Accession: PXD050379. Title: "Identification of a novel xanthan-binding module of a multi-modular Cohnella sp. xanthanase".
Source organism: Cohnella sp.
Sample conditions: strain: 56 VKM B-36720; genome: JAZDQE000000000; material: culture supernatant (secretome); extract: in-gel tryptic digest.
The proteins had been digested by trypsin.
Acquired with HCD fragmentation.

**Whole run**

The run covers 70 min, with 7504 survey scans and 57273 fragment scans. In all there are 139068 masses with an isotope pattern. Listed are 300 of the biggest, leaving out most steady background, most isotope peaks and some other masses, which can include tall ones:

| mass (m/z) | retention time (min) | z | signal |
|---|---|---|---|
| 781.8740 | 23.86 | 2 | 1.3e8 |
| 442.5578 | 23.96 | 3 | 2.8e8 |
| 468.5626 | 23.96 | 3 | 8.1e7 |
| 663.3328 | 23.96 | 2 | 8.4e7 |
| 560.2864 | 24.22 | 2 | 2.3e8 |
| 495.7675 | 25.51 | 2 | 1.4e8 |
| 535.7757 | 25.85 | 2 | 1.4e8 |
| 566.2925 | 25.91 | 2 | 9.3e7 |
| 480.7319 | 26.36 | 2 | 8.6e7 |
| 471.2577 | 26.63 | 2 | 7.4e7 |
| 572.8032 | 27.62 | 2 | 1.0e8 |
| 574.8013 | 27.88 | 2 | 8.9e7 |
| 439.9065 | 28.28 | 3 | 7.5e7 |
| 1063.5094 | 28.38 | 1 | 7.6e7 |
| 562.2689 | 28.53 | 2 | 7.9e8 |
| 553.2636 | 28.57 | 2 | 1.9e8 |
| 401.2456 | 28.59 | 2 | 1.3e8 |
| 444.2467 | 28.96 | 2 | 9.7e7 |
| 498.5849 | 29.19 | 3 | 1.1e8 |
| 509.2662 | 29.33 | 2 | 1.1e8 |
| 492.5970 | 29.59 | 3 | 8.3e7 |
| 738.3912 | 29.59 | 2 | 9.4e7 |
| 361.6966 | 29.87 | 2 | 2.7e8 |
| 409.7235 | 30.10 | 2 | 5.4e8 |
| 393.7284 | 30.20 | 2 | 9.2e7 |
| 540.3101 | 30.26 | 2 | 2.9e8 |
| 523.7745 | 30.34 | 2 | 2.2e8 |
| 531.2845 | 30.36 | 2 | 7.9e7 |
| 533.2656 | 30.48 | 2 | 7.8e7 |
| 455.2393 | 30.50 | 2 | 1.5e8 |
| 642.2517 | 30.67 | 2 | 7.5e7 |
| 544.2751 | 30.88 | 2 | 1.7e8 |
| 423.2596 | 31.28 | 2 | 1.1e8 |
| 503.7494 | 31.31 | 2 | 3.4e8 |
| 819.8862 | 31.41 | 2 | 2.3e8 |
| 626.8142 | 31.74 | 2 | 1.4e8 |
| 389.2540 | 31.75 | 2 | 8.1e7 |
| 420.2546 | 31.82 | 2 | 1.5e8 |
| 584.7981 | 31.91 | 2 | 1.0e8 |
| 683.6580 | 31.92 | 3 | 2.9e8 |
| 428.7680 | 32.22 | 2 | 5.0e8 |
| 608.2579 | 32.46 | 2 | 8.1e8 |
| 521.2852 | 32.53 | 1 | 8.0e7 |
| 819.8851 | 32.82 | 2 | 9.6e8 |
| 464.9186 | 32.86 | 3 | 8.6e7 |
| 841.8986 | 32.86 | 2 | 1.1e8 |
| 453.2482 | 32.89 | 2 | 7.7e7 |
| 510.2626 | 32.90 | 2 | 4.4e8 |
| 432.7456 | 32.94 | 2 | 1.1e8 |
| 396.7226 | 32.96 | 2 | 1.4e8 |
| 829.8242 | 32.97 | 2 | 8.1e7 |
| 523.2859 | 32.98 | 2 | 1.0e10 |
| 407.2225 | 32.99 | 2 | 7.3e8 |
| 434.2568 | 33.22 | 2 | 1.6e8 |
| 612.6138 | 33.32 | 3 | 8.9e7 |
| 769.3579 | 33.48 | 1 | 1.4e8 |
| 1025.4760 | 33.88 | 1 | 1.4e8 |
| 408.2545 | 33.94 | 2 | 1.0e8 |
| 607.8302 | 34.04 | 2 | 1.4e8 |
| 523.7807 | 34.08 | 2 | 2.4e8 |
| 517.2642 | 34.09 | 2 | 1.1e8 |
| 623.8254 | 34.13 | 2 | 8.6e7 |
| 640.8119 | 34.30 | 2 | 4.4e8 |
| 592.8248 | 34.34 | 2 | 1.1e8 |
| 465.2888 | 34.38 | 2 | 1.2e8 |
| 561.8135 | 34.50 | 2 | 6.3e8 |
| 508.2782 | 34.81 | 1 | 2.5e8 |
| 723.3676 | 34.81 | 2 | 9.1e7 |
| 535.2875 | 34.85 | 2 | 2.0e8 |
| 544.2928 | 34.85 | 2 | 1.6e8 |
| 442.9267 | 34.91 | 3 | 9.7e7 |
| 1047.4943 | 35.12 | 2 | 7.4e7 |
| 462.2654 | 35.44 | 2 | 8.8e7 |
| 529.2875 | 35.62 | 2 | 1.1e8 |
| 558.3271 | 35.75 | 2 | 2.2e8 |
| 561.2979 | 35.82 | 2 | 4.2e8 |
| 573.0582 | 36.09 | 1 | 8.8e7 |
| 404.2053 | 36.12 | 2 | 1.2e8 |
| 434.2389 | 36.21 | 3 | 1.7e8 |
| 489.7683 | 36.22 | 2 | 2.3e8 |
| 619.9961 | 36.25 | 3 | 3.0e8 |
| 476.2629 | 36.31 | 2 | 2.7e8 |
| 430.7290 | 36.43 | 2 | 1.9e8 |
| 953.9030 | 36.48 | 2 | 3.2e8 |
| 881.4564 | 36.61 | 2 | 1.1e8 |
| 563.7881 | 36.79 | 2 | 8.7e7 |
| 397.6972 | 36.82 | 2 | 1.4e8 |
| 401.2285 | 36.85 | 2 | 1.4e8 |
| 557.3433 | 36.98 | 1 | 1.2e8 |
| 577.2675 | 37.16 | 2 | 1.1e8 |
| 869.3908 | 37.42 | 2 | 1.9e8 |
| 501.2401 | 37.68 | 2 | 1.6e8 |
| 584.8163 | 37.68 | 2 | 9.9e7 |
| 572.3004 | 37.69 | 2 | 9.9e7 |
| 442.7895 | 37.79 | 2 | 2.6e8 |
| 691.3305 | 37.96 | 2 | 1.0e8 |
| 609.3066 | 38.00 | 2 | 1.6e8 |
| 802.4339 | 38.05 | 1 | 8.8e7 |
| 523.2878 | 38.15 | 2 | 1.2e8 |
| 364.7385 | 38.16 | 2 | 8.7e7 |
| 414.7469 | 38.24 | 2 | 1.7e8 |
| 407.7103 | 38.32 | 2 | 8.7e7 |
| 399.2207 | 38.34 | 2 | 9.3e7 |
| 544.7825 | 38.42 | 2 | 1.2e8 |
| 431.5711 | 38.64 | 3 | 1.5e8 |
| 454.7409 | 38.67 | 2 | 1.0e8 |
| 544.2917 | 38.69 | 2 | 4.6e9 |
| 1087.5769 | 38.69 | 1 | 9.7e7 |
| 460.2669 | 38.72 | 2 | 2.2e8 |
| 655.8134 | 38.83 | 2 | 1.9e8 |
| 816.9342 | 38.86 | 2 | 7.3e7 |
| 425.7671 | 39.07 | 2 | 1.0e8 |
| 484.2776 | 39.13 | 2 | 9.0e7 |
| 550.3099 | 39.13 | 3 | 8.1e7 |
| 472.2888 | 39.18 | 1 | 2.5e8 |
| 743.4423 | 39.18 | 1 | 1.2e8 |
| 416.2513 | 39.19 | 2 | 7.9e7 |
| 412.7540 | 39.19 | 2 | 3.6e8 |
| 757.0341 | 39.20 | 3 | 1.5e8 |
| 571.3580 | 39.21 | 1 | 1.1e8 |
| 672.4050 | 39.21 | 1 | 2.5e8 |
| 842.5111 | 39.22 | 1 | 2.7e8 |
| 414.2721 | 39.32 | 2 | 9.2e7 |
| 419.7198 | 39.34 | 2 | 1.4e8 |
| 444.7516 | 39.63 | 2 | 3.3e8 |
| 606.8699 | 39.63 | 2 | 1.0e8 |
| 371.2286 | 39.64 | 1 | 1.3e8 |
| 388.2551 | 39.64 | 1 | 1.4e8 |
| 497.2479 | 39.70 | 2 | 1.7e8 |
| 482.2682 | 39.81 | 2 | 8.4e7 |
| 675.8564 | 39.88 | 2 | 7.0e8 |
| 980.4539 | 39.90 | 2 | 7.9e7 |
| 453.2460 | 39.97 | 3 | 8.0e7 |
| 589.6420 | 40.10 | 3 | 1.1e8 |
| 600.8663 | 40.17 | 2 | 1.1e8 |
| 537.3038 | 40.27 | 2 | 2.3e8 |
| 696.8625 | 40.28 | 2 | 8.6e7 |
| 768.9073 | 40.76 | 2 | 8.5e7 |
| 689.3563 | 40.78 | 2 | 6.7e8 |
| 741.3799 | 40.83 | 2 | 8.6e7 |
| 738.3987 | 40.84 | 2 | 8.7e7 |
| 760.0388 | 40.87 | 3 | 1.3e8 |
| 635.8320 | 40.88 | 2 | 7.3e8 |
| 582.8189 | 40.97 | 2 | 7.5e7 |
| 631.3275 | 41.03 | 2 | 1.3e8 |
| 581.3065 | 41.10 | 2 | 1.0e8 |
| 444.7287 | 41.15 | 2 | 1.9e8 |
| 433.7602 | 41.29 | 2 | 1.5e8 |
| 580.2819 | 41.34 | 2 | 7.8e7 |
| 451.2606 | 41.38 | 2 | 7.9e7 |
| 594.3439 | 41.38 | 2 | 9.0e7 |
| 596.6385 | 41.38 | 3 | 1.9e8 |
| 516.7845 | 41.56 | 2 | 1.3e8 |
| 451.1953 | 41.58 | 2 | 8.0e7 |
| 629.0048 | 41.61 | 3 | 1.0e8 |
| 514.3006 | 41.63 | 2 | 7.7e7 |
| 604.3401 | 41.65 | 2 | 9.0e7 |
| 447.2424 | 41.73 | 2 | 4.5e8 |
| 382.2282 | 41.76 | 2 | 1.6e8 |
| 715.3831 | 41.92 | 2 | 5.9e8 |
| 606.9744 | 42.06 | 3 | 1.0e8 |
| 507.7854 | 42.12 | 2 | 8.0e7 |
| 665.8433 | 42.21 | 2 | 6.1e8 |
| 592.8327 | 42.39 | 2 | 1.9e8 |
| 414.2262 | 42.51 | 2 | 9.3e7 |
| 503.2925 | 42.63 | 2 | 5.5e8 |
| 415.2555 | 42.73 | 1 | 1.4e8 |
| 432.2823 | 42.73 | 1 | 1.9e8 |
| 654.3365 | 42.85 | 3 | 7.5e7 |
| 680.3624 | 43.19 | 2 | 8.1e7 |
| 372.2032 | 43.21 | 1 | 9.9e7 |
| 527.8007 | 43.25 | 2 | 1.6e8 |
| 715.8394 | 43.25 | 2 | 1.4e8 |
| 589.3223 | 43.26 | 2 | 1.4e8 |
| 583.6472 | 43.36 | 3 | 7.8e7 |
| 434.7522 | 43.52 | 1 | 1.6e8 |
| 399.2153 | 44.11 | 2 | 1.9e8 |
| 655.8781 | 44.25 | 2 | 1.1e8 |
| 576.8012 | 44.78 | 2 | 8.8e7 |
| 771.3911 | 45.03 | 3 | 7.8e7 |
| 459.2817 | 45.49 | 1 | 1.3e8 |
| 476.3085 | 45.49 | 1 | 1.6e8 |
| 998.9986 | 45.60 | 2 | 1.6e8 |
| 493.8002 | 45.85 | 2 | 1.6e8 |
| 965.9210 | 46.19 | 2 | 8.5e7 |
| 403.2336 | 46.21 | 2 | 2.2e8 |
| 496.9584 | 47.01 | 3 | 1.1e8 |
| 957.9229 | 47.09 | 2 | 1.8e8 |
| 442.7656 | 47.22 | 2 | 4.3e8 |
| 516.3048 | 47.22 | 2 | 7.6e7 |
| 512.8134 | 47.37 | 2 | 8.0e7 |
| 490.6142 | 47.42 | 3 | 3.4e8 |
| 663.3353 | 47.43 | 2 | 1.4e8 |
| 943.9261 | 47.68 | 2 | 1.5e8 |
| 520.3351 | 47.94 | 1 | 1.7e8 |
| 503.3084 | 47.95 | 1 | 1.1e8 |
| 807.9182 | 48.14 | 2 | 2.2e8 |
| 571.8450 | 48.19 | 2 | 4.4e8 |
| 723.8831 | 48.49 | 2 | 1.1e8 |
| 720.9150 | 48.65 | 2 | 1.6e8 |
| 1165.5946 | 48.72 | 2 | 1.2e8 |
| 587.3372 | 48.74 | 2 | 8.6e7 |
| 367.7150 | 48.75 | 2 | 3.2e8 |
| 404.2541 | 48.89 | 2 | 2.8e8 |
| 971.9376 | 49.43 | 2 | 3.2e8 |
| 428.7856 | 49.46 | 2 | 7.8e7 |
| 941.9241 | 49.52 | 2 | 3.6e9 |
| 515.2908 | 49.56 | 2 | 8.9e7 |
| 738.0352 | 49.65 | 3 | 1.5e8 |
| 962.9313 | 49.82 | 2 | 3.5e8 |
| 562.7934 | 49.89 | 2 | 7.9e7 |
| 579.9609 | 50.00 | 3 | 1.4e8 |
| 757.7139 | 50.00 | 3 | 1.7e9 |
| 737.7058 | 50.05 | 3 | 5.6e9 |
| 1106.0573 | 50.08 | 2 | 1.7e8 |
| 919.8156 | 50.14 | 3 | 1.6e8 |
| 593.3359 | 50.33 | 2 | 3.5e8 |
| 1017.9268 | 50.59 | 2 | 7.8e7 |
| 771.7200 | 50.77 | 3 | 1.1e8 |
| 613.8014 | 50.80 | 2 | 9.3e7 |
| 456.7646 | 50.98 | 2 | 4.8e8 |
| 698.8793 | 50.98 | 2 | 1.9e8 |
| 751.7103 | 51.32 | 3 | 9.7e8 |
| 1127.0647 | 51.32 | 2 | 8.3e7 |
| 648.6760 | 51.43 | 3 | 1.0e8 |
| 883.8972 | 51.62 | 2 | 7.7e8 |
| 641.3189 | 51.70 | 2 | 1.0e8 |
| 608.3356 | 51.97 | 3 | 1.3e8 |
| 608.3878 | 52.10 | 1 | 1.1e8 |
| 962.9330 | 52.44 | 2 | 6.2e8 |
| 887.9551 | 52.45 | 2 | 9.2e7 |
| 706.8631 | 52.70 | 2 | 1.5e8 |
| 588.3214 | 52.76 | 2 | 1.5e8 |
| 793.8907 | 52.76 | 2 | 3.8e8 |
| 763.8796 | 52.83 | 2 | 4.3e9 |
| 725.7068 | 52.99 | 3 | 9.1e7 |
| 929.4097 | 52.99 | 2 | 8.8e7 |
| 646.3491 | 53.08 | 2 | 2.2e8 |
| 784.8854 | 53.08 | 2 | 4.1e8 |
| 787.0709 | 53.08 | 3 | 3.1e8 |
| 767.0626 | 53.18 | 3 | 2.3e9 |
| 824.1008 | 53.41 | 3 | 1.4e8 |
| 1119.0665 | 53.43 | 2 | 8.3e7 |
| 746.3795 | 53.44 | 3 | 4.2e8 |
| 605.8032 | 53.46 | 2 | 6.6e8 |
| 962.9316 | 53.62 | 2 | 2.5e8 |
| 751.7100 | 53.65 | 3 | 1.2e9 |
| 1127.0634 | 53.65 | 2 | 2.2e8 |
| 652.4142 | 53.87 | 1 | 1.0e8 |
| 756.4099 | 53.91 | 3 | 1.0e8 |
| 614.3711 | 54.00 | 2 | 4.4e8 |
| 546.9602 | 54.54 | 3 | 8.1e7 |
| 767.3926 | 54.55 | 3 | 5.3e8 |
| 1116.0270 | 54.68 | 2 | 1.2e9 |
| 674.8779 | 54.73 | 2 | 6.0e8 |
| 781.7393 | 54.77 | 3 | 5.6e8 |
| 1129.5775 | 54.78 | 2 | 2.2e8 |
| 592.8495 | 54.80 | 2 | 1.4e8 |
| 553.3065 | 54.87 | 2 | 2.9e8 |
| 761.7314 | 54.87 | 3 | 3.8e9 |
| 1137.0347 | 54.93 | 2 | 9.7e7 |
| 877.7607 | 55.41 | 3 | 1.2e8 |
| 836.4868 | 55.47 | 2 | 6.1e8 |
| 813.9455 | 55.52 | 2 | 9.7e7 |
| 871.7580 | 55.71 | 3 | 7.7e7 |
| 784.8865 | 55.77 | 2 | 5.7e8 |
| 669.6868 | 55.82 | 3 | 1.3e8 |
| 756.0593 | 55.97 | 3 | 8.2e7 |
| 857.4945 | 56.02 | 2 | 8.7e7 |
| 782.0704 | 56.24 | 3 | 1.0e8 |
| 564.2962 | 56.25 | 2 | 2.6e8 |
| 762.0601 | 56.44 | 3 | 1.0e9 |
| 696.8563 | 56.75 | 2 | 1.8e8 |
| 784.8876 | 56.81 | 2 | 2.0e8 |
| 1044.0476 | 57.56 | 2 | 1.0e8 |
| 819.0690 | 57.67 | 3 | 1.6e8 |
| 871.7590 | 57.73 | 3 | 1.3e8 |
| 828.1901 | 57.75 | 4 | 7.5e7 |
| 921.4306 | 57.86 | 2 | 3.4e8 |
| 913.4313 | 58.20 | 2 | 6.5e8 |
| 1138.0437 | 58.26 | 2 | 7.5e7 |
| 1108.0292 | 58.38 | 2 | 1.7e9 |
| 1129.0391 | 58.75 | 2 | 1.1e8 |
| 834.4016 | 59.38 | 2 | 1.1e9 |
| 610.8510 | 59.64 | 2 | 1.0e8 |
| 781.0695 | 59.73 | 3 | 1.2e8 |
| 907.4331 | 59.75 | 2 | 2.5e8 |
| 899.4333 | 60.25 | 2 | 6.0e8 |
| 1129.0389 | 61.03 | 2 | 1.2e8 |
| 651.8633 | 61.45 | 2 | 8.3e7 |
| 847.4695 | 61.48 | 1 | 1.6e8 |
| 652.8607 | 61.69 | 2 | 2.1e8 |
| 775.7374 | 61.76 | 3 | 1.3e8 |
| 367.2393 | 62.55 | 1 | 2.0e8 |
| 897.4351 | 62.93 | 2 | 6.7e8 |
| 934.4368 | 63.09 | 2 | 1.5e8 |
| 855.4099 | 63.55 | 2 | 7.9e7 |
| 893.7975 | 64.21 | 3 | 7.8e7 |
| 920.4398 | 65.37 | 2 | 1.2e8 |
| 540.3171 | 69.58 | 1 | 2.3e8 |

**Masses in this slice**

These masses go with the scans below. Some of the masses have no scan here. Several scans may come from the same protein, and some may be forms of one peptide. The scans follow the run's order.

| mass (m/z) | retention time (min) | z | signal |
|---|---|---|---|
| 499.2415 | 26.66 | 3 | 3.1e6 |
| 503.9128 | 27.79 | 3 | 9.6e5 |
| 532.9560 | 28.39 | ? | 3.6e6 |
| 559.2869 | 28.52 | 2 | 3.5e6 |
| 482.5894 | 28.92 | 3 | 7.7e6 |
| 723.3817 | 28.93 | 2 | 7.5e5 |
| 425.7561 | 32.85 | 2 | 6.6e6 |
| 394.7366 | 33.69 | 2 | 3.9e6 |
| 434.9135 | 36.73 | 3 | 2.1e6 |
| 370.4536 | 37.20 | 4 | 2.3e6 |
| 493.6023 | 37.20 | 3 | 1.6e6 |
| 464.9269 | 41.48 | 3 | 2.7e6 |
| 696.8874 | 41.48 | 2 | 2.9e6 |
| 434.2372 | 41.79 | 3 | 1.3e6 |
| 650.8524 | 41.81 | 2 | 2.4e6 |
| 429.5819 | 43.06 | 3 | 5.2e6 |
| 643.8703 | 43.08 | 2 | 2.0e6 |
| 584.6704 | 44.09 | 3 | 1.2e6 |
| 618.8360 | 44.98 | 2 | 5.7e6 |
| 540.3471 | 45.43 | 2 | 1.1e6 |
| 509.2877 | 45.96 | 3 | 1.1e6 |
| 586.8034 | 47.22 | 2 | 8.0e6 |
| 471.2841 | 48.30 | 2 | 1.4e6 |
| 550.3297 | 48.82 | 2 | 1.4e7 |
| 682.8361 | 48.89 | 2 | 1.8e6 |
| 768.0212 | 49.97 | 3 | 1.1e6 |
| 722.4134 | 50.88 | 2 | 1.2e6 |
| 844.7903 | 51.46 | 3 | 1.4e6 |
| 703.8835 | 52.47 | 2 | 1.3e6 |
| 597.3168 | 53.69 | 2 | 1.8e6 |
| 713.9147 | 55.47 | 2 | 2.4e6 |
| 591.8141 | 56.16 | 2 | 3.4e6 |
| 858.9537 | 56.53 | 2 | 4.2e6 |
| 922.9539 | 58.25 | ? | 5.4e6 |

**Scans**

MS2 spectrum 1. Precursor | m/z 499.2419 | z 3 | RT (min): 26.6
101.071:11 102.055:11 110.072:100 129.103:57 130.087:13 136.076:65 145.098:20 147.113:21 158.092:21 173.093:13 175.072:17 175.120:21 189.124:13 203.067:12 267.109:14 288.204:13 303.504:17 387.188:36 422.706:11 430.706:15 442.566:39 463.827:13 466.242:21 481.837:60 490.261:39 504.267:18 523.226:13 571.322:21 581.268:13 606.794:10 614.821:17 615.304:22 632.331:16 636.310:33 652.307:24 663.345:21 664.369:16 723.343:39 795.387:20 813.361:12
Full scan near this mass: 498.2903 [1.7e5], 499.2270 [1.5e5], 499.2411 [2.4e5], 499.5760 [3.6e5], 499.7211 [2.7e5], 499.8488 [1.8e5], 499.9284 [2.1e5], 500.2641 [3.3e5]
Annotated peaks: 175.120 [y1] | 466.242 [y4] | 581.268 [y5] | 652.307 [y6] | 723.343 [y7] | 430.706 [y8^2] | 615.304 [y12^2] | 267.109 [b2] | 523.226 [b5] | 636.310 [b6] | 387.188 [b7^2] | 422.706 [b8^2] | 158.092 [y1-NH3] | 606.794 [y12-NH3^2] | 101.071 [immonium Q] | 102.055 [immonium E] | 110.072 [immonium H] | 136.076 [immonium Y]
Shortlist:
1) HEQGAIHAADGYAR, probability 0.99
From: Acetolactate synthase (ilvB, A0ABT6TK06, Cohnella hashimotonis)

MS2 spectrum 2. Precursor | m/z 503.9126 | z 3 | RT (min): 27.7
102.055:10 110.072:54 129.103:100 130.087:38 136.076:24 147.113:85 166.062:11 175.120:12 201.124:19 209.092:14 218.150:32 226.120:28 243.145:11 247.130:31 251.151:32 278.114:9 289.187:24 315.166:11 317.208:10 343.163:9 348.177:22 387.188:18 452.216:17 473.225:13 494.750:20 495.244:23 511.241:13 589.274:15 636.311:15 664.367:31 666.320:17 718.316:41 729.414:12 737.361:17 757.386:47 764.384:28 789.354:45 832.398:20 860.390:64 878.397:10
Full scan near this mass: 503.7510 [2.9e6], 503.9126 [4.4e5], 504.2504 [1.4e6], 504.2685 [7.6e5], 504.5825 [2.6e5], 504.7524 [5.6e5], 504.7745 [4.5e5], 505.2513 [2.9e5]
Annotated peaks: none
Shortlist: unidentified

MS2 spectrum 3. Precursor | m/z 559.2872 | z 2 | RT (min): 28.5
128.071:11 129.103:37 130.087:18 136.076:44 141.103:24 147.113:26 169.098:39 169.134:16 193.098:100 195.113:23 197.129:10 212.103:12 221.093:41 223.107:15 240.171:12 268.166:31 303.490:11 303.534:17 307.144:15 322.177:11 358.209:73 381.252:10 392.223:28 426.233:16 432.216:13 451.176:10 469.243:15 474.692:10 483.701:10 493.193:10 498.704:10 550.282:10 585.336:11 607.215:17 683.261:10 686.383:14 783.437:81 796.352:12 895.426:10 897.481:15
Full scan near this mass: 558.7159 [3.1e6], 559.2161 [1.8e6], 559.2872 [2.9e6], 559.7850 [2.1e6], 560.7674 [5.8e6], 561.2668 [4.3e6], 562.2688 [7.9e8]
Annotated peaks: 147.113 [y1] | 358.209 [y3] | 585.336 [y5] | 686.383 [y6] | 783.437 [y7] | 392.223 [y7^2] | 897.481 [y8] | 221.093 [b2] | 129.103 [y1-H2O] | 130.087 [y1-NH3] | 469.243 [y4-NH3] | 193.098 [a2] | 307.144 [a3] | 550.282 [precursor-H2O^2] | 212.103 [int(NP)] | 426.233 [int(PTVQ)] | 136.076 [immonium Y]
Shortlist:
1) GYNPTVQPNK, probability 0.99
From: Acetolactate synthase (ilvB, A0ABT6TK06, Cohnella hashimotonis)

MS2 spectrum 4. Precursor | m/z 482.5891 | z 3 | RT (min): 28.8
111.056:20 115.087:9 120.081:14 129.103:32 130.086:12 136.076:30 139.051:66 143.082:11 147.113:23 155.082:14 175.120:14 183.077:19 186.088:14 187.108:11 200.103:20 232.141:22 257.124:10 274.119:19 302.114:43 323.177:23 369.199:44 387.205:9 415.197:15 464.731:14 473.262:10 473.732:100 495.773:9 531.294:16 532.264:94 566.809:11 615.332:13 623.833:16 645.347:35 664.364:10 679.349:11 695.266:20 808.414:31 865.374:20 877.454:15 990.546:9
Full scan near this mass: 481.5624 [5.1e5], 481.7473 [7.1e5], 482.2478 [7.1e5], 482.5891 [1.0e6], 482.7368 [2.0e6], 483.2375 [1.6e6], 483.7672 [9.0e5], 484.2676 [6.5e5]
Annotated peaks: 147.113 [y1] | 877.454 [y8] | 990.546 [y9] | 495.773 [y9^2] | 531.294 [y10^2] | 566.809 [y11^2] | 623.833 [y12^2] | 200.103 [b2] | 129.103 [y1-H2O] | 130.086 [y1-NH3] | 183.077 [b2-NH3] | 679.349 [b8-H2O] | 257.124 [int(NAA)] | 136.076 [immonium Y]
Shortlist:
1) AQNAALAGRPYADK, probability 0.90
From: ATP synthase gamma chain (atpG, A0ABT6TTS4, Cohnella hashimotonis)

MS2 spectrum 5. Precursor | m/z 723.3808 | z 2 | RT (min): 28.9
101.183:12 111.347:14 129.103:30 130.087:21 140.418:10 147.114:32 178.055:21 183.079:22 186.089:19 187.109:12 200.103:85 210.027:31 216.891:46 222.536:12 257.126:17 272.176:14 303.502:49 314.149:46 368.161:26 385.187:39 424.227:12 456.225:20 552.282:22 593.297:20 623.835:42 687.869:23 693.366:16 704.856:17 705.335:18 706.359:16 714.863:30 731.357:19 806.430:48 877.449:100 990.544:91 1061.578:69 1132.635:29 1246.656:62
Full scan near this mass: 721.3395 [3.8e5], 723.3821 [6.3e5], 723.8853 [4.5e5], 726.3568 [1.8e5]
Same neutral mass as scan 4, in a different charge state and at about the same time. The peaks in common include that scan's b2, y1, y8, y9 and y12^2.
Annotated peaks: 147.114 [y1] | 593.297 [y5] | 806.430 [y7] | 877.449 [y8] | 990.544 [y9] | 1061.578 [y10] | 1132.635 [y11] | 1246.656 [y12] | 623.835 [y12^2] | 687.869 [y13^2] | 200.103 [b2] | 314.149 [b3] | 385.187 [b4] | 456.225 [b5] | 129.103 [y1-H2O] | 130.087 [y1-NH3] | 183.079 [b2-NH3] | 368.161 [b4-NH3] | 552.282 [b6-NH3] | 714.863 [precursor-NH3^2] | 186.089 [int(NA)] | 257.126 [int(NAA)]
Shortlist:
1) AQNAALAGRPYADK, probability 0.99
From: ATP synthase gamma chain (atpG, A0ABT6TTS4, Cohnella hashimotonis)

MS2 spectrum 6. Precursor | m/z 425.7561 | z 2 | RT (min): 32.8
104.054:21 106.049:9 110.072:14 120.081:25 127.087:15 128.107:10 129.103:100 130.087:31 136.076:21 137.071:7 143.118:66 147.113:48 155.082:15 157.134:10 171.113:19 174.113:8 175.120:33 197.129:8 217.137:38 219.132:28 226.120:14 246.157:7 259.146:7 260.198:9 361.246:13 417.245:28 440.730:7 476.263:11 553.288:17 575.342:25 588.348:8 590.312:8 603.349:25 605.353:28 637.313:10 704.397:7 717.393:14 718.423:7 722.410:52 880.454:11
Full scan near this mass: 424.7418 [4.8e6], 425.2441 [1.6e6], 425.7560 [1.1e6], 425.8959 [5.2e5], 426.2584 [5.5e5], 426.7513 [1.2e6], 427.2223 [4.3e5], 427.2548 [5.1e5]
Annotated peaks: 147.113 [y1] | 260.198 [y2] | 361.246 [y3] | 575.342 [y5] | 722.410 [y6] | 704.397 [b6] | 129.103 [y1-H2O] | 130.087 [y1-NH3] | 259.146 [b2-NH3] | 417.245 [precursor-NH3^2] | 120.081 [immonium F]
Shortlist:
1) KFVDTLK, probability 0.98
From: ATP synthase gamma chain (atpG, A0ABT6TTS4, Cohnella hashimotonis)

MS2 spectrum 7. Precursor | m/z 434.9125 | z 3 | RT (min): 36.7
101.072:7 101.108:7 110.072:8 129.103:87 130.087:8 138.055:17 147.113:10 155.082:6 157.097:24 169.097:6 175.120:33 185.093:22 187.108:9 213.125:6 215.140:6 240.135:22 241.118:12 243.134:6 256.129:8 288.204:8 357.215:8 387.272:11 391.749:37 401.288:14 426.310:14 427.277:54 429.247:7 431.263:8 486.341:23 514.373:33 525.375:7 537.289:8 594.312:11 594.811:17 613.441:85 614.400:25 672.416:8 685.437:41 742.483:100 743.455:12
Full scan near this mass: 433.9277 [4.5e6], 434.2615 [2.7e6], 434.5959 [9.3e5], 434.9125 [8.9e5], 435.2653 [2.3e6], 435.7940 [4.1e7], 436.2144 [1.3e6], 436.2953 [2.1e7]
Annotated peaks: 175.120 [y1] | 672.416 [y6] | 743.455 [y7] | 155.082 [b2-CH4SO] | 101.108 [immonium K]
Shortlist:
1) AM(+15.99)ELVAAANLKR, probability 0.90
From: ATP synthase gamma chain (atpG, A0ABT6TTS4, Cohnella hashimotonis)

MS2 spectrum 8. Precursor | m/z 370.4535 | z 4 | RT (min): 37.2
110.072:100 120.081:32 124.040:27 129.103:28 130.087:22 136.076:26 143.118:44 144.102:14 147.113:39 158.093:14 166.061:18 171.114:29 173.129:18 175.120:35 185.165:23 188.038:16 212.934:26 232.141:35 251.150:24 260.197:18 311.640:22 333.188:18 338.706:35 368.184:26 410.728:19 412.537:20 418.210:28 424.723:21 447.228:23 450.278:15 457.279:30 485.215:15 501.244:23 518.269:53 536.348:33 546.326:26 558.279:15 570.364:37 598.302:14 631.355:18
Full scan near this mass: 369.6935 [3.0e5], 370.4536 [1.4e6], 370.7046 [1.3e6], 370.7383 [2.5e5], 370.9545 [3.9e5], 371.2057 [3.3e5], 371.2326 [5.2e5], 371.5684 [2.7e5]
Annotated peaks: none
Shortlist: no confident match

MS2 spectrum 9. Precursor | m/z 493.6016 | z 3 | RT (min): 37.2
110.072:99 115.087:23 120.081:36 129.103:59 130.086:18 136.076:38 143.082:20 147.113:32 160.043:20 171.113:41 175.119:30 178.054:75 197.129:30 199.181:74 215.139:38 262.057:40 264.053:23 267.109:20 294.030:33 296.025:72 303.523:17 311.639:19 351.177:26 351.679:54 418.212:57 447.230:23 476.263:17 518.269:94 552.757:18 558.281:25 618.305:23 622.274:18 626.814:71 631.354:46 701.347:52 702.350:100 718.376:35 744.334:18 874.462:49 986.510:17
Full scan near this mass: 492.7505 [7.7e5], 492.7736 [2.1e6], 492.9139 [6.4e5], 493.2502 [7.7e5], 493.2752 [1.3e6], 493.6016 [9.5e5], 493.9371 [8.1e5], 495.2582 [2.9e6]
Annotated peaks: 447.230 [y4] | 518.269 [y5] | 631.354 [y6] | 986.510 [y9] | 558.281 [y10^2] | 626.814 [y11^2] | 418.212 [y11^3] | 618.305 [y11-NH3^2] | 199.181 [a2] | 110.072 [immonium H] | 120.081 [immonium F]
Shortlist:
1) IIHEAFHIANSGR(+14.02), probability 0.50
2) something unlisted, probability 0.50
From: Acetolactate synthase (ilvB, A0ABT6TK06, Cohnella hashimotonis), if the peptide is right

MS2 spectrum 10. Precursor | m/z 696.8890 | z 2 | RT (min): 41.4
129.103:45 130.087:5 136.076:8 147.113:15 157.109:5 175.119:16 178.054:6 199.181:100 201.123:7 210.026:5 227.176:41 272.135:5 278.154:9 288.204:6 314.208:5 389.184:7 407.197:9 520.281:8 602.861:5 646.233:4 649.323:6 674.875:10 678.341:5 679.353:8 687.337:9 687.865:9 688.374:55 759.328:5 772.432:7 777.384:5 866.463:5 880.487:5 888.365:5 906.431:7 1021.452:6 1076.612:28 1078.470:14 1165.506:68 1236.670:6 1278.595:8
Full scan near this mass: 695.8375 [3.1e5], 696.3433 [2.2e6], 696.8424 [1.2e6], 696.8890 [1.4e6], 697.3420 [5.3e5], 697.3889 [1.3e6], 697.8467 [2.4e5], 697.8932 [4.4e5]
Annotated peaks: 175.119 [y1] | 880.487 [y7] | 1236.670 [y10] | 157.109 [y1-H2O] | 272.135 [y2-NH3] | 649.323 [y5-NH3] | 687.865 [precursor-H2O^2] | 688.374 [precursor-NH3^2] | 136.076 [immonium Y]
Shortlist:
1) RINELTLTYNR, probability 0.90
From: ATP synthase gamma chain (atpG, A0ABT6TTS4, Cohnella hashimotonis)
Looks chimeric with: ILSGDEQEIEMK (2+, m/z 696.34): 147.113 [y1] | 227.176 [b2] | 278.154 [y2] | 314.208 [b3] | 407.197 [y3] | 520.281 [y4] | 777.384 [y6] | 1021.452 [y8] | 1078.470 [y9] | 1165.506 [y10] | 1278.595 [y11]

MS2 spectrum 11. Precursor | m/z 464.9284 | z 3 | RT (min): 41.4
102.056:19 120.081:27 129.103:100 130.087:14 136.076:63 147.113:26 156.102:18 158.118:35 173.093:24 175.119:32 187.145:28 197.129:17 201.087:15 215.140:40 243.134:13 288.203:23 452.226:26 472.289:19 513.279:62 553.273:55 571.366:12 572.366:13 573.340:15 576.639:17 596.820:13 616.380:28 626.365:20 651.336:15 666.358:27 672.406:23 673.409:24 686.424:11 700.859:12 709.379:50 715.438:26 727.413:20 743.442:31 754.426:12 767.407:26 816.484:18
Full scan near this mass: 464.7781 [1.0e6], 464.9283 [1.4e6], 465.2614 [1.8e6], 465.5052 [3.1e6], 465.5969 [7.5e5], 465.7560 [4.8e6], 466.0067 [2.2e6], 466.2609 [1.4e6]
Annotated peaks: 175.119 [y1] | 452.226 [y3] | 553.273 [y4] | 666.358 [y5] | 767.407 [y6] | 513.279 [b4] | 626.365 [b5] | 727.413 [b6] | 102.056 [immonium E] | 136.076 [immonium Y]
Shortlist:
1) RINELTLTYNR, probability 0.99
From: ATP synthase gamma chain (atpG, A0ABT6TTS4, Cohnella hashimotonis)

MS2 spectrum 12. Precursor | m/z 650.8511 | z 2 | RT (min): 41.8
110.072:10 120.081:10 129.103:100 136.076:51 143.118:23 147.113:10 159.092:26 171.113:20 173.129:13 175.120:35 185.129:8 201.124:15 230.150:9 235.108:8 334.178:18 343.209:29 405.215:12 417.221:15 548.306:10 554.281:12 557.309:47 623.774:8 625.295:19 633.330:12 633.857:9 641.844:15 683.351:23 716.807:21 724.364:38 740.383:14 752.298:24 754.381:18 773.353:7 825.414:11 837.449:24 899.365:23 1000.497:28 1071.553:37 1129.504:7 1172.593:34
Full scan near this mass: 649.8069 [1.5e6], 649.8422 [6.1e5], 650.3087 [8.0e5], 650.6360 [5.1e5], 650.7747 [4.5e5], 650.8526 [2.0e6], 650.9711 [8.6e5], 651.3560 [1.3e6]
Annotated peaks: 175.120 [y1] | 625.295 [y5] | 837.449 [y7] | 1000.497 [y8] | 1071.553 [y9] | 1172.593 [y10] | 230.150 [b2] | 641.844 [precursor-H2O^2] | 334.178 [int(AYV)] | 120.081 [immonium F] | 136.076 [immonium Y]
Shortlist:
1) KTAYVIFTSDR, probability 0.95
From: ATP synthase gamma chain (atpG, A0ABT6TTS4, Cohnella hashimotonis)

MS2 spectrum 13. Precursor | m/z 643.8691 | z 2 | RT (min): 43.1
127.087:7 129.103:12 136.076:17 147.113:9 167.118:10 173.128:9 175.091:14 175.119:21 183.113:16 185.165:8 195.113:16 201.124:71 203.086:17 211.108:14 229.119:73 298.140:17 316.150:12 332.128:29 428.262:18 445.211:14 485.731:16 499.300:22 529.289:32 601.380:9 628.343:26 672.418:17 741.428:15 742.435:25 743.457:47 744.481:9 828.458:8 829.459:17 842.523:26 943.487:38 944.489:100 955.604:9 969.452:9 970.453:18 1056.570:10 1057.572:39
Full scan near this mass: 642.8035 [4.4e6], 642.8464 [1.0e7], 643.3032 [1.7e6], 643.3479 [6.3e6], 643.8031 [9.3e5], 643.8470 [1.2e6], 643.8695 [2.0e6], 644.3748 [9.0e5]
Relative to scan 7, this peptide measures about 15.99 Da lighter. Recurring here: that scan's y1, y6 and y7.
Annotated peaks: 175.119 [y1] | 601.380 [y5] | 672.418 [y6] | 743.457 [y7] | 842.523 [y8] | 955.604 [y9] | 203.086 [b2] | 332.128 [b3] | 445.211 [b4] | 175.091 [a2]
Shortlist:
1) AMELVAAANLKR, probability 0.99
From: ATP synthase gamma chain (atpG, A0ABT6TTS4, Cohnella hashimotonis)

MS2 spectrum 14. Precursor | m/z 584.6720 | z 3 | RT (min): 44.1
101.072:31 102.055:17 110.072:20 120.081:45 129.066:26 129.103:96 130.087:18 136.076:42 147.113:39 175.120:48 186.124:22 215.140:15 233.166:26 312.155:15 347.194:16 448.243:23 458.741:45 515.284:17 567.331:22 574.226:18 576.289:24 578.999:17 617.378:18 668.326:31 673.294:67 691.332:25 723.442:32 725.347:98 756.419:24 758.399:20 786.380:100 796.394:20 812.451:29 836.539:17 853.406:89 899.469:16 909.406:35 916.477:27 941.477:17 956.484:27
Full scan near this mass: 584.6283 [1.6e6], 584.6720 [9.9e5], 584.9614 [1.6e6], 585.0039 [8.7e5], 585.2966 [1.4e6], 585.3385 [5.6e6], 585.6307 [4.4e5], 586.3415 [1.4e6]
Annotated peaks: 147.113 [y1] | 691.332 [y6] | 916.477 [y8] | 458.741 [y8^2] | 515.284 [y9^2] | 812.451 [y15^2] | 186.124 [b2] | 723.442 [b7] | 129.103 [y1-H2O] | 130.087 [y1-NH3] | 578.999 [precursor-NH3^3] | 102.055 [immonium E]
Shortlist:
1) KGPVLIDIPKDVSNEK, probability 0.90
From: Acetolactate synthase (ilvB, A0ABT6TK06, Cohnella hashimotonis)

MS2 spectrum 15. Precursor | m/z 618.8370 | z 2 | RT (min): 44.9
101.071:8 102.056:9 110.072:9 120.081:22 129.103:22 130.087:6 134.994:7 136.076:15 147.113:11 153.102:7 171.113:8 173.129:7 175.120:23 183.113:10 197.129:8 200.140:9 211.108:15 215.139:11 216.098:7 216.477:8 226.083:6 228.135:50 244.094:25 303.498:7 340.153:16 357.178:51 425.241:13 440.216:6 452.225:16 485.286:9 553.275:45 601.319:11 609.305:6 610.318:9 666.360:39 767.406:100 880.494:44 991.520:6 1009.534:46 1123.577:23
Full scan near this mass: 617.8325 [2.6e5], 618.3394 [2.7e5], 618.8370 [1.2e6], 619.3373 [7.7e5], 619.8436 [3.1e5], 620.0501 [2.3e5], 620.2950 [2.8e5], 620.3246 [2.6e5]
Compared with scan 11, the neutral mass is about 156.10 Da lighter. Shared peaks include scan 11's y1, y3, y4, y5 and y6. Moved by the same mass: that scan's b4 to 357.178 (b3 here).
Annotated peaks: 175.120 [y1] | 452.225 [y3] | 553.275 [y4] | 666.360 [y5] | 767.406 [y6] | 880.494 [y7] | 1009.534 [y8] | 1123.577 [y9] | 228.135 [b2] | 357.178 [b3] | 991.520 [y8-H2O] | 211.108 [b2-NH3] | 340.153 [b3-NH3] | 200.140 [a2] | 610.318 [precursor-NH3^2] | 197.129 [int(LT-H2O)] | 215.139 [int(LT)] | 216.098 [int(NE-CO)] | 226.083 [int(NE-H2O)] | 244.094 [int(NE)] | 102.056 [immonium E] | 136.076 [immonium Y]
Shortlist:
1) INELTLTYNR, probability 0.99
From: ATP synthase gamma chain (atpG, A0ABT6TTS4, Cohnella hashimotonis)

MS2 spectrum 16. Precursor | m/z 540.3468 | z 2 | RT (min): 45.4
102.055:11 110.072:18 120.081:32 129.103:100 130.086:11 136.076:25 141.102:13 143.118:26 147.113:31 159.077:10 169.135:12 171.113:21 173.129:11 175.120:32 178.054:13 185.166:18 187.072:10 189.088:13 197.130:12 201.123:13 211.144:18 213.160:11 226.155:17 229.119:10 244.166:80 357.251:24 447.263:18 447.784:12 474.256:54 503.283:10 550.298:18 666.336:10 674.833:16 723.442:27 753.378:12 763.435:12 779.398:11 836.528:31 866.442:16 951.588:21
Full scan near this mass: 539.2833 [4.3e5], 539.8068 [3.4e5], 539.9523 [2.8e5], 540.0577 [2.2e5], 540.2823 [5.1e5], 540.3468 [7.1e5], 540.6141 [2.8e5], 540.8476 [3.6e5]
Relative to scan 14, this peptide measures about 672.32 Da lighter. Shared peaks include scan 14's b7 and y1. Moved by the same mass: that scan's y8 to 244.166 (y2 here).
Annotated peaks: 147.113 [y1] | 244.166 [y2] | 357.251 [y3] | 447.784 [y8^2] | 951.588 [y9] | 723.442 [b7] | 836.528 [b8] | 129.103 [y1-H2O] | 130.086 [y1-NH3] | 226.155 [y2-H2O]
Shortlist:
1) KGPVLIDIPK, probability 0.99
From: Acetolactate synthase (ilvB, A0ABT6TK06, Cohnella hashimotonis)

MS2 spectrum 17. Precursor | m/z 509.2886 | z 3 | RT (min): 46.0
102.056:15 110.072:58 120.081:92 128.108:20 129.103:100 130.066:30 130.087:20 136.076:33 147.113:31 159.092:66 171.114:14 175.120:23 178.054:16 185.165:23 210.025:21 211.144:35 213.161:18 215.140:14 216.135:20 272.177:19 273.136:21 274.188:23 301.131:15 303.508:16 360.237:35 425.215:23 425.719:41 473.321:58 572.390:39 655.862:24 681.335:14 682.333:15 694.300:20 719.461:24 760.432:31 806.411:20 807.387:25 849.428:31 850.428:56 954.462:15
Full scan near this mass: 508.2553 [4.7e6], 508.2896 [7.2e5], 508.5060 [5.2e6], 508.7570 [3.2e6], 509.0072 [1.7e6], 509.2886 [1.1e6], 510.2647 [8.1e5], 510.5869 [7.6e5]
Annotated peaks: 147.113 [y1] | 360.237 [y3] | 473.321 [y4] | 572.390 [y5] | 719.461 [y6] | 655.862 [y11^2] | 216.135 [b2] | 694.300 [b6] | 807.387 [b7] | 954.462 [b8] | 129.103 [y1-H2O] | 130.087 [y1-NH3] | 102.056 [immonium E] | 120.081 [immonium F] | 136.076 [immonium Y]
Shortlist:
1) SKAEYDLFVIGRK, probability 0.99
From: ATP synthase gamma chain (atpG, A0ABT6TTS4, Cohnella hashimotonis)

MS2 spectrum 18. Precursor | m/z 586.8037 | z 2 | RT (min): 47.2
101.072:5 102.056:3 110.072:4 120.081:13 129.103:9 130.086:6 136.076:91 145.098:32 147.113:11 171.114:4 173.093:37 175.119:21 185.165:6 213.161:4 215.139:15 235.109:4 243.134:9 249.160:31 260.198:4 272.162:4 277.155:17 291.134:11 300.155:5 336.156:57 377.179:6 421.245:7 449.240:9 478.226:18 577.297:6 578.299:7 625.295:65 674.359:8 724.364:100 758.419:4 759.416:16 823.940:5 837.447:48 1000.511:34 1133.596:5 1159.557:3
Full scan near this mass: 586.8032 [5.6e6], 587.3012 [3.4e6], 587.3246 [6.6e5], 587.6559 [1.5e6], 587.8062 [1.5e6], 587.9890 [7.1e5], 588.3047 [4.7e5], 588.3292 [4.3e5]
Annotated peaks: 175.119 [y1] | 377.179 [y3] | 478.226 [y4] | 625.295 [y5] | 724.364 [y6] | 837.447 [y7] | 1000.511 [y8] | 173.093 [b2] | 336.156 [b3] | 449.240 [b4] | 145.098 [a2] | 421.245 [a4] | 185.165 [int(IV-CO)] | 213.161 [int(IV)] | 235.109 [int(AY)] | 249.160 [int(YI-CO)] | 277.155 [int(YI)] | 120.081 [immonium F] | 136.076 [immonium Y]
Shortlist:
1) TAYIVFTSDR, probability 0.55
2) TAYVIFTSDR, probability 0.15
3) something unlisted, probability 0.30

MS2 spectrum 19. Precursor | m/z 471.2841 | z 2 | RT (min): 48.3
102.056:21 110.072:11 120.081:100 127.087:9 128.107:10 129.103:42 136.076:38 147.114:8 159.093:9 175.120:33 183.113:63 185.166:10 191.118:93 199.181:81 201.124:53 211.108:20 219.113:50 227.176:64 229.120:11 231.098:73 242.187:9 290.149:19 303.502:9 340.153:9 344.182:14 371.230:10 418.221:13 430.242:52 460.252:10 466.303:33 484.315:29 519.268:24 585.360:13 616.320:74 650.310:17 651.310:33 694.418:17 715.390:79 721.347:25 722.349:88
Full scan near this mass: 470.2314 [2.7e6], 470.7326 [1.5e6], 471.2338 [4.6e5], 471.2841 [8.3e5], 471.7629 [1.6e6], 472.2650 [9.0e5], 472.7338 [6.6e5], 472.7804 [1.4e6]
Annotated peaks: 175.120 [y1] | 430.242 [y4] | 616.320 [y5] | 715.390 [y6] | 227.176 [b2] | 199.181 [a2] | 159.093 [immonium W]
Shortlist:
1) LIVWGPTR, probability 0.95
From: Biotin carboxylase (accC, A0ABT6TEU1, Cohnella hashimotonis)

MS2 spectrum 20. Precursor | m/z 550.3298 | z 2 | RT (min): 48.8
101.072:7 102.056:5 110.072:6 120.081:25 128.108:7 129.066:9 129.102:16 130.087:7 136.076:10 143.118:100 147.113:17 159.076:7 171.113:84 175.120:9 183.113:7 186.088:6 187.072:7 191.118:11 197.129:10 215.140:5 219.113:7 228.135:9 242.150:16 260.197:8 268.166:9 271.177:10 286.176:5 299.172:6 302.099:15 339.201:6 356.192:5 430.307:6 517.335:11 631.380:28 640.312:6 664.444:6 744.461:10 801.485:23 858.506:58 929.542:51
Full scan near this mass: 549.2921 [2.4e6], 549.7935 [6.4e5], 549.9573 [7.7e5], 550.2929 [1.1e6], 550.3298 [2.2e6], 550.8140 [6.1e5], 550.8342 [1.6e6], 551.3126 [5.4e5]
Annotated peaks: 147.113 [y1] | 260.197 [y2] | 430.307 [y4] | 517.335 [y5] | 631.380 [y6] | 744.461 [y7] | 801.485 [y8] | 858.506 [y9] | 929.542 [y10] | 171.113 [b2] | 242.150 [b3] | 299.172 [b4] | 356.192 [b5] | 129.102 [y1-H2O] | 130.087 [y1-NH3] | 143.118 [a2] | 271.177 [a4] | 101.072 [int(AG-CO)] | 129.066 [int(AG)] | 186.088 [int(AGG)] | 228.135 [int(LN)]
Shortlist:
1) GLAGGLNSGLLK, probability 0.99
From: ATP synthase gamma chain (atpG, A0ABT6TTS4, Cohnella hashimotonis)

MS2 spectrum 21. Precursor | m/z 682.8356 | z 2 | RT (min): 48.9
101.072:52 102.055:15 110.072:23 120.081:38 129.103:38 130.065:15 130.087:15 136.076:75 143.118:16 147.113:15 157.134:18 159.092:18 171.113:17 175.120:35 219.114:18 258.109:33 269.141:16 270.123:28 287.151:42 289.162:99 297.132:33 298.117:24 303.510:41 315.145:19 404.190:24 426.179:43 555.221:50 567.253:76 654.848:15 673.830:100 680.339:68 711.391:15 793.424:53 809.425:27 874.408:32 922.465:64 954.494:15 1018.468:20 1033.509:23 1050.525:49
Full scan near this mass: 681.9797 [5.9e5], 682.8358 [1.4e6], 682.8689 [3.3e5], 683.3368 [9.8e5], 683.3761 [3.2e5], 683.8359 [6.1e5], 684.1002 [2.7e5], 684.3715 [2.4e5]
Annotated peaks: 175.120 [y1] | 289.162 [y2] | 404.190 [y3] | 567.253 [y4] | 680.339 [y5] | 793.424 [y6] | 922.465 [y7] | 1050.525 [y8] | 315.145 [b2] | 297.132 [b2-H2O] | 298.117 [b2-NH3] | 426.179 [b3-NH3] | 555.221 [b4-NH3] | 101.072 [a1] | 287.151 [a2] | 673.830 [precursor-H2O^2] | 258.109 [int(QE)] | 102.055 [immonium E] | 136.076 [immonium Y] | 159.092 [immonium W]
Shortlist:
1) QWQELIYDNR, probability 0.99
From: Acetolactate synthase (ilvB, A0ABT6TK06, Cohnella hashimotonis)

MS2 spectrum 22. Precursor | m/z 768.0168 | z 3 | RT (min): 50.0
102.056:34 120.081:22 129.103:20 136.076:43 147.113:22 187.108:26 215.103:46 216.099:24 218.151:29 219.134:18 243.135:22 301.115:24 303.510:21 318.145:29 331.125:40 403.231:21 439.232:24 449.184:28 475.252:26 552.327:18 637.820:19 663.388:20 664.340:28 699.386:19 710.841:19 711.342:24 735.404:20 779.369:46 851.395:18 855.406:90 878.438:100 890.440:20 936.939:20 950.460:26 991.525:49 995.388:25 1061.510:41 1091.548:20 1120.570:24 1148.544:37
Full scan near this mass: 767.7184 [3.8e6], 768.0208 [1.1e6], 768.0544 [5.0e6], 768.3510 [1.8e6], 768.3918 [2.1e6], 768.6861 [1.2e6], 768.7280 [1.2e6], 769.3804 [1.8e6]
Annotated peaks: 147.113 [y1] | 218.151 [y2] | 664.340 [y6] | 1061.510 [y9] | 1148.544 [y10] | 855.406 [y15^2] | 936.939 [y16^2] | 215.103 [b2] | 129.103 [y1-H2O] | 187.108 [a2] | 216.099 [int(SGA)] | 318.145 [int(YPG)] | 331.125 [int(DSGA)] | 449.184 [int(PGYM)] | 136.076 [immonium Y]
Shortlist:
1) VDSGAYPGYMISPHYDSMIAK, probability 0.90
From: Biotin carboxylase (accC, A0ABT6TEU1, Cohnella hashimotonis)

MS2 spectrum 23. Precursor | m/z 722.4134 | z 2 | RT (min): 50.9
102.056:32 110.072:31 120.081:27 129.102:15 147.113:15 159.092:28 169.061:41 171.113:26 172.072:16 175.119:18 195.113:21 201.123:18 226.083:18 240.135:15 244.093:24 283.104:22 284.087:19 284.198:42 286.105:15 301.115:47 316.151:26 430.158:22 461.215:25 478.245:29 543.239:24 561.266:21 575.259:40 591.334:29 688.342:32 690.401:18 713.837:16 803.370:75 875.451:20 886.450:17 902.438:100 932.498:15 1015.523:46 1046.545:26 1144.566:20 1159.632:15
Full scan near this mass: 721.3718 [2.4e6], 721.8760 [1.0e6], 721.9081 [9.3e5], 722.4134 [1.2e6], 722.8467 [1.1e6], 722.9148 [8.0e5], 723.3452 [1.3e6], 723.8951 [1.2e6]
Annotated peaks: 175.119 [y1] | 478.245 [y4] | 591.334 [y5] | 690.401 [y6] | 932.498 [y8] | 1046.545 [y9] | 1159.632 [y10] | 171.113 [b2] | 284.198 [b3] | 461.215 [y4-NH3]
Shortlist:
1) VAILNNQVLGM(+15.99)VR as its M+1 isotope, probability 0.99
From: Acetolactate synthase (ilvB, A0ABT6TK06, Cohnella hashimotonis)

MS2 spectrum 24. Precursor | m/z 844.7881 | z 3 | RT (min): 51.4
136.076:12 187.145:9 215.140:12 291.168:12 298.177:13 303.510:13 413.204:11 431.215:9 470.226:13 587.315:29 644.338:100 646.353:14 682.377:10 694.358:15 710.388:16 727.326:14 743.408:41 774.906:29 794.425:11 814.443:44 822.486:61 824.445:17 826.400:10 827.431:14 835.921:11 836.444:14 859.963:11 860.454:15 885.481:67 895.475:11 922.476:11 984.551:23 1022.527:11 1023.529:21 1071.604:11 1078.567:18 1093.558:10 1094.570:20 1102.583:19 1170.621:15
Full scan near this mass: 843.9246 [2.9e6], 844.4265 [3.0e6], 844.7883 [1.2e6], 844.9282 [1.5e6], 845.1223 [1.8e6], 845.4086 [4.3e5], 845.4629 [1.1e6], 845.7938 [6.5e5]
Annotated peaks: none
Shortlist: unidentified

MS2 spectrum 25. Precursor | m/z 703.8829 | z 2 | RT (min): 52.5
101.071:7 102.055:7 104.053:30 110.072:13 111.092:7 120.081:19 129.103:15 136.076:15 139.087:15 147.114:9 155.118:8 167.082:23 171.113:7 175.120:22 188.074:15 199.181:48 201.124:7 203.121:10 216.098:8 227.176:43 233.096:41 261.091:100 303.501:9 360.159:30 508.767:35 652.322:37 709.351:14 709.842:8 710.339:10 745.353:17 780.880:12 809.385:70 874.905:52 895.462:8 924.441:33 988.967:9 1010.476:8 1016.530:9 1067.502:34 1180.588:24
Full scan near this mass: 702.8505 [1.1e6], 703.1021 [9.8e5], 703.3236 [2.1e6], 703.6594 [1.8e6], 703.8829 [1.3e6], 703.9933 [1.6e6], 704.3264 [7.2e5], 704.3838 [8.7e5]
Annotated peaks: 147.114 [y1] | 709.351 [y7] | 895.462 [y9] | 1010.476 [y10] | 1067.502 [y11] | 1180.588 [y12] | 227.176 [b2] | 129.103 [y1-H2O] | 201.124 [y2-NH3] | 199.181 [a2] | 120.081 [immonium F]
Shortlist:
1) ILIGDSVTDFAGAK, probability 0.90
From: 2-hydroxy-3-keto-5-methylthiopentenyl-1-phosphate phosphatase (mtnX, A0ABT6TFB9, Cohnella hashimotonis)

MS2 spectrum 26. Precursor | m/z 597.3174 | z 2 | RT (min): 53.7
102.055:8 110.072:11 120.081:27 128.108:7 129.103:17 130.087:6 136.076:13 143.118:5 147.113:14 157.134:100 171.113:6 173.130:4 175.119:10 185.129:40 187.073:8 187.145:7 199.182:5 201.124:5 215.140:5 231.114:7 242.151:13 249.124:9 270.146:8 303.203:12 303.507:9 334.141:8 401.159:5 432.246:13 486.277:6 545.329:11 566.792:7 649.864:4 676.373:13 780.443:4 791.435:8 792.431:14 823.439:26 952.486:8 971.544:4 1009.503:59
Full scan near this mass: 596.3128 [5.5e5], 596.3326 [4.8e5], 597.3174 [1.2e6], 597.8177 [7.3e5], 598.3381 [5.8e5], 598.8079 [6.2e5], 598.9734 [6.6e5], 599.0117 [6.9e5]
Annotated peaks: 147.113 [y1] | 303.203 [y3] | 432.246 [y4] | 545.329 [y5] | 676.373 [y6] | 823.439 [y7] | 952.486 [y8] | 1009.503 [y9] | 185.129 [b2] | 242.151 [b3] | 129.103 [y1-H2O] | 130.087 [y1-NH3] | 157.134 [a2] | 143.118 [int(LG-CO)] | 171.113 [int(LG)] | 187.073 [int(GE)] | 334.141 [int(GEF)] | 102.055 [immonium E] | 120.081 [immonium F]
Shortlist:
1) ALGEFMIEGVK, probability 0.99
From: Biotin carboxylase (accC, A0ABT6TEU1, Cohnella hashimotonis)

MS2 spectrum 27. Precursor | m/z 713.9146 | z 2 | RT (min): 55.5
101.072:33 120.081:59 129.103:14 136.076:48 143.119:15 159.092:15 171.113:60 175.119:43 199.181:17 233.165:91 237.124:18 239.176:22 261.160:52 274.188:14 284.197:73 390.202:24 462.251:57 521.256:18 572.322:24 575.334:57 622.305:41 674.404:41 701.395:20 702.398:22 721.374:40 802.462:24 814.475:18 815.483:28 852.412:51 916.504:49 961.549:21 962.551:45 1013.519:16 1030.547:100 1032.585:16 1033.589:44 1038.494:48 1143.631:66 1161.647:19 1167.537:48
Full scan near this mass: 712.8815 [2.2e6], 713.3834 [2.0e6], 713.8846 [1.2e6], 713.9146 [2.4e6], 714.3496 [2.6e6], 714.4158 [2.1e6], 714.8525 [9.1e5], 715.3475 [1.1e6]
Annotated peaks: 175.119 [y1] | 274.188 [y2] | 462.251 [y4] | 575.334 [y5] | 674.404 [y6] | 802.462 [y7] | 916.504 [y8] | 1030.547 [y9] | 1143.631 [y10] | 572.322 [y10^2] | 171.113 [b2] | 284.197 [b3] | 1013.519 [y9-NH3] | 143.119 [a2] | 101.072 [immonium Q]
Shortlist:
1) VAILNNQVLGMVR, probability 0.99
From: Acetolactate synthase (ilvB, A0ABT6TK06, Cohnella hashimotonis)
Looks chimeric with: YTQAFLNVLAER (2+, m/z 712.88): 701.395 [y6] | 814.475 [y7] | 961.549 [y8] | 1032.585 [y9]

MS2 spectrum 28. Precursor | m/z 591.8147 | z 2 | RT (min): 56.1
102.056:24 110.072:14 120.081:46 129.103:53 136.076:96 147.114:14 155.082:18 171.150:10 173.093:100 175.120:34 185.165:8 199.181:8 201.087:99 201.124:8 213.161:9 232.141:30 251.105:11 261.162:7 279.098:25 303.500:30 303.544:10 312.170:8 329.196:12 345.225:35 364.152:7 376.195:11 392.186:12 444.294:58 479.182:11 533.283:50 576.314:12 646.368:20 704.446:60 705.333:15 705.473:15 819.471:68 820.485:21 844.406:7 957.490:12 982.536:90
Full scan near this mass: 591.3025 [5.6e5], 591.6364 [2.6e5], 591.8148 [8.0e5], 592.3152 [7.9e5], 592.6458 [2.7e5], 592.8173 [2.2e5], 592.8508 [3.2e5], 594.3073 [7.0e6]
Annotated peaks: 175.120 [y1] | 232.141 [y2] | 345.225 [y3] | 444.294 [y4] | 704.446 [y6] | 819.471 [y7] | 982.536 [y8] | 201.087 [b2] | 364.152 [b3] | 479.182 [b4] | 173.093 [a2] | 185.165 [int(VI-CO)] | 213.161 [int(VI)] | 251.105 [int(YD-CO)] | 261.162 [int(LF)] | 279.098 [int(YD)] | 102.056 [immonium E] | 120.081 [immonium F] | 136.076 [immonium Y]
Shortlist:
1) AEYDLFVIGR, probability 0.99
From: ATP synthase gamma chain (atpG, A0ABT6TTS4, Cohnella hashimotonis)

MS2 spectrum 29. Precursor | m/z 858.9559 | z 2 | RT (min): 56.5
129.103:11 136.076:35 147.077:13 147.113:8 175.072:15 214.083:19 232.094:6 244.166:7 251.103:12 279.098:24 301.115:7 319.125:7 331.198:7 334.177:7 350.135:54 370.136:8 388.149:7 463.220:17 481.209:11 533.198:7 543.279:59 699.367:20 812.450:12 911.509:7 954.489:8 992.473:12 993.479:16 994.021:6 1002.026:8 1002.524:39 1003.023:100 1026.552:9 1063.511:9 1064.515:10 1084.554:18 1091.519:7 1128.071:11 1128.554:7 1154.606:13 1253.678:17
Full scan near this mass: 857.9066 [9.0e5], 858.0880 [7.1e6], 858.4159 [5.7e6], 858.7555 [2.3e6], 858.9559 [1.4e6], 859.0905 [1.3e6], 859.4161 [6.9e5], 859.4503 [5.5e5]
Annotated peaks: 147.113 [y1] | 244.166 [y2] | 331.198 [y3] | 543.279 [y5] | 699.367 [y7] | 812.450 [y8] | 1026.552 [y10] | 1154.606 [y11] | 1253.678 [y12] | 279.098 [b2] | 350.135 [b3] | 463.220 [b4] | 129.103 [y1-H2O] | 251.103 [a2] | 136.076 [immonium Y]
Shortlist:
1) DYAIVQDVIGVPDSPK as its M+1 isotope, probability 0.99
From: ATP synthase gamma chain (atpG, A0ABT6TTS4, Cohnella hashimotonis)

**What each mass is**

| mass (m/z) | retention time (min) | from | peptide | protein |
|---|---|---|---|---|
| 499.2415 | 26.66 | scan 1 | HEQGAIHAADGYAR | ilvB |
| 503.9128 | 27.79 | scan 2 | no label | - |
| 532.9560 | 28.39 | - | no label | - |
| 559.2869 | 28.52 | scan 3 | GYNPTVQPNK | ilvB |
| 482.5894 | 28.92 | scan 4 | AQNAALAGRPYADK | atpG |
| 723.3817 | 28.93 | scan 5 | AQNAALAGRPYADK | atpG |
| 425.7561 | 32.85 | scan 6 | KFVDTLK | atpG |
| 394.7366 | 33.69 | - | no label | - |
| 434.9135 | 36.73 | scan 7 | AM(+15.99)ELVAAANLKR | atpG |
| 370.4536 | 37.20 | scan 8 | no label | - |
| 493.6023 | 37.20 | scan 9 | IIHEAFHIANSGR(+14.02) (uncertain) | ilvB, if the peptide is right |
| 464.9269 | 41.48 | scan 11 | RINELTLTYNR | atpG |
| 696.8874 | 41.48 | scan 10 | RINELTLTYNR | atpG |
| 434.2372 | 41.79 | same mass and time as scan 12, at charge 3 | KTAYVIFTSDR | atpG |
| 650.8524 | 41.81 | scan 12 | KTAYVIFTSDR | atpG |
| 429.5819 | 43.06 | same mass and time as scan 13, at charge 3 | AMELVAAANLKR | atpG |
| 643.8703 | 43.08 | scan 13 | AMELVAAANLKR | atpG |
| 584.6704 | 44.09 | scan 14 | KGPVLIDIPKDVSNEK | ilvB |
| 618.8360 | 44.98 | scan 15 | INELTLTYNR | atpG |
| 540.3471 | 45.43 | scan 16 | KGPVLIDIPK | ilvB |
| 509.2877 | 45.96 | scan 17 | SKAEYDLFVIGRK | atpG |
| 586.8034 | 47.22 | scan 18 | TAYIVFTSDR (uncertain) | - |
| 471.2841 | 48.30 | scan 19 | LIVWGPTR | accC |
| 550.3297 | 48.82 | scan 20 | GLAGGLNSGLLK | atpG |
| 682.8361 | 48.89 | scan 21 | QWQELIYDNR | ilvB |
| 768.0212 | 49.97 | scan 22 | VDSGAYPGYMISPHYDSMIAK | accC |
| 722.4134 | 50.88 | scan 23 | VAILNNQVLGM(+15.99)VR as its M+1 isotope | ilvB |
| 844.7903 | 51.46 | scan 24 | no label | - |
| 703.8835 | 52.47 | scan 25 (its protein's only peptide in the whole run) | ILIGDSVTDFAGAK | mtnX (rests on one peptide) |
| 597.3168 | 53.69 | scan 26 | ALGEFMIEGVK | accC |
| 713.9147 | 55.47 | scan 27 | VAILNNQVLGMVR | ilvB |
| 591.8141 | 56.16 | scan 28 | AEYDLFVIGR | atpG |
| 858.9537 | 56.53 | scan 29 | DYAIVQDVIGVPDSPK as its M+1 isotope | atpG |
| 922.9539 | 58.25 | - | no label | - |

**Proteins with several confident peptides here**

- Scans 1, 3, 14, 16, 21, 23 and 27: 6 peptides of Acetolactate synthase (ilvB, A0ABT6TK06, Cohnella hashimotonis). These scans cover residues 70-83, 174-189, 202-211 and 482-504 of its 581 residues. Scan 9 may belong here too.
- Scans 4, 5, 6, 7, 10, 11, 12, 13, 15, 17, 20, 28 and 29: 10 peptides of ATP synthase gamma chain (atpG, A0ABT6TTS4, Cohnella hashimotonis). These scans cover residues 24-49, 76-105, 110-122, 131-146 and 260-270 of its 291 residues.
- Scans 19, 22 and 26: 3 peptides of Biotin carboxylase (accC, A0ABT6TEU1, Cohnella hashimotonis). These scans cover residues 369-397 and 407-417 of its 455 residues.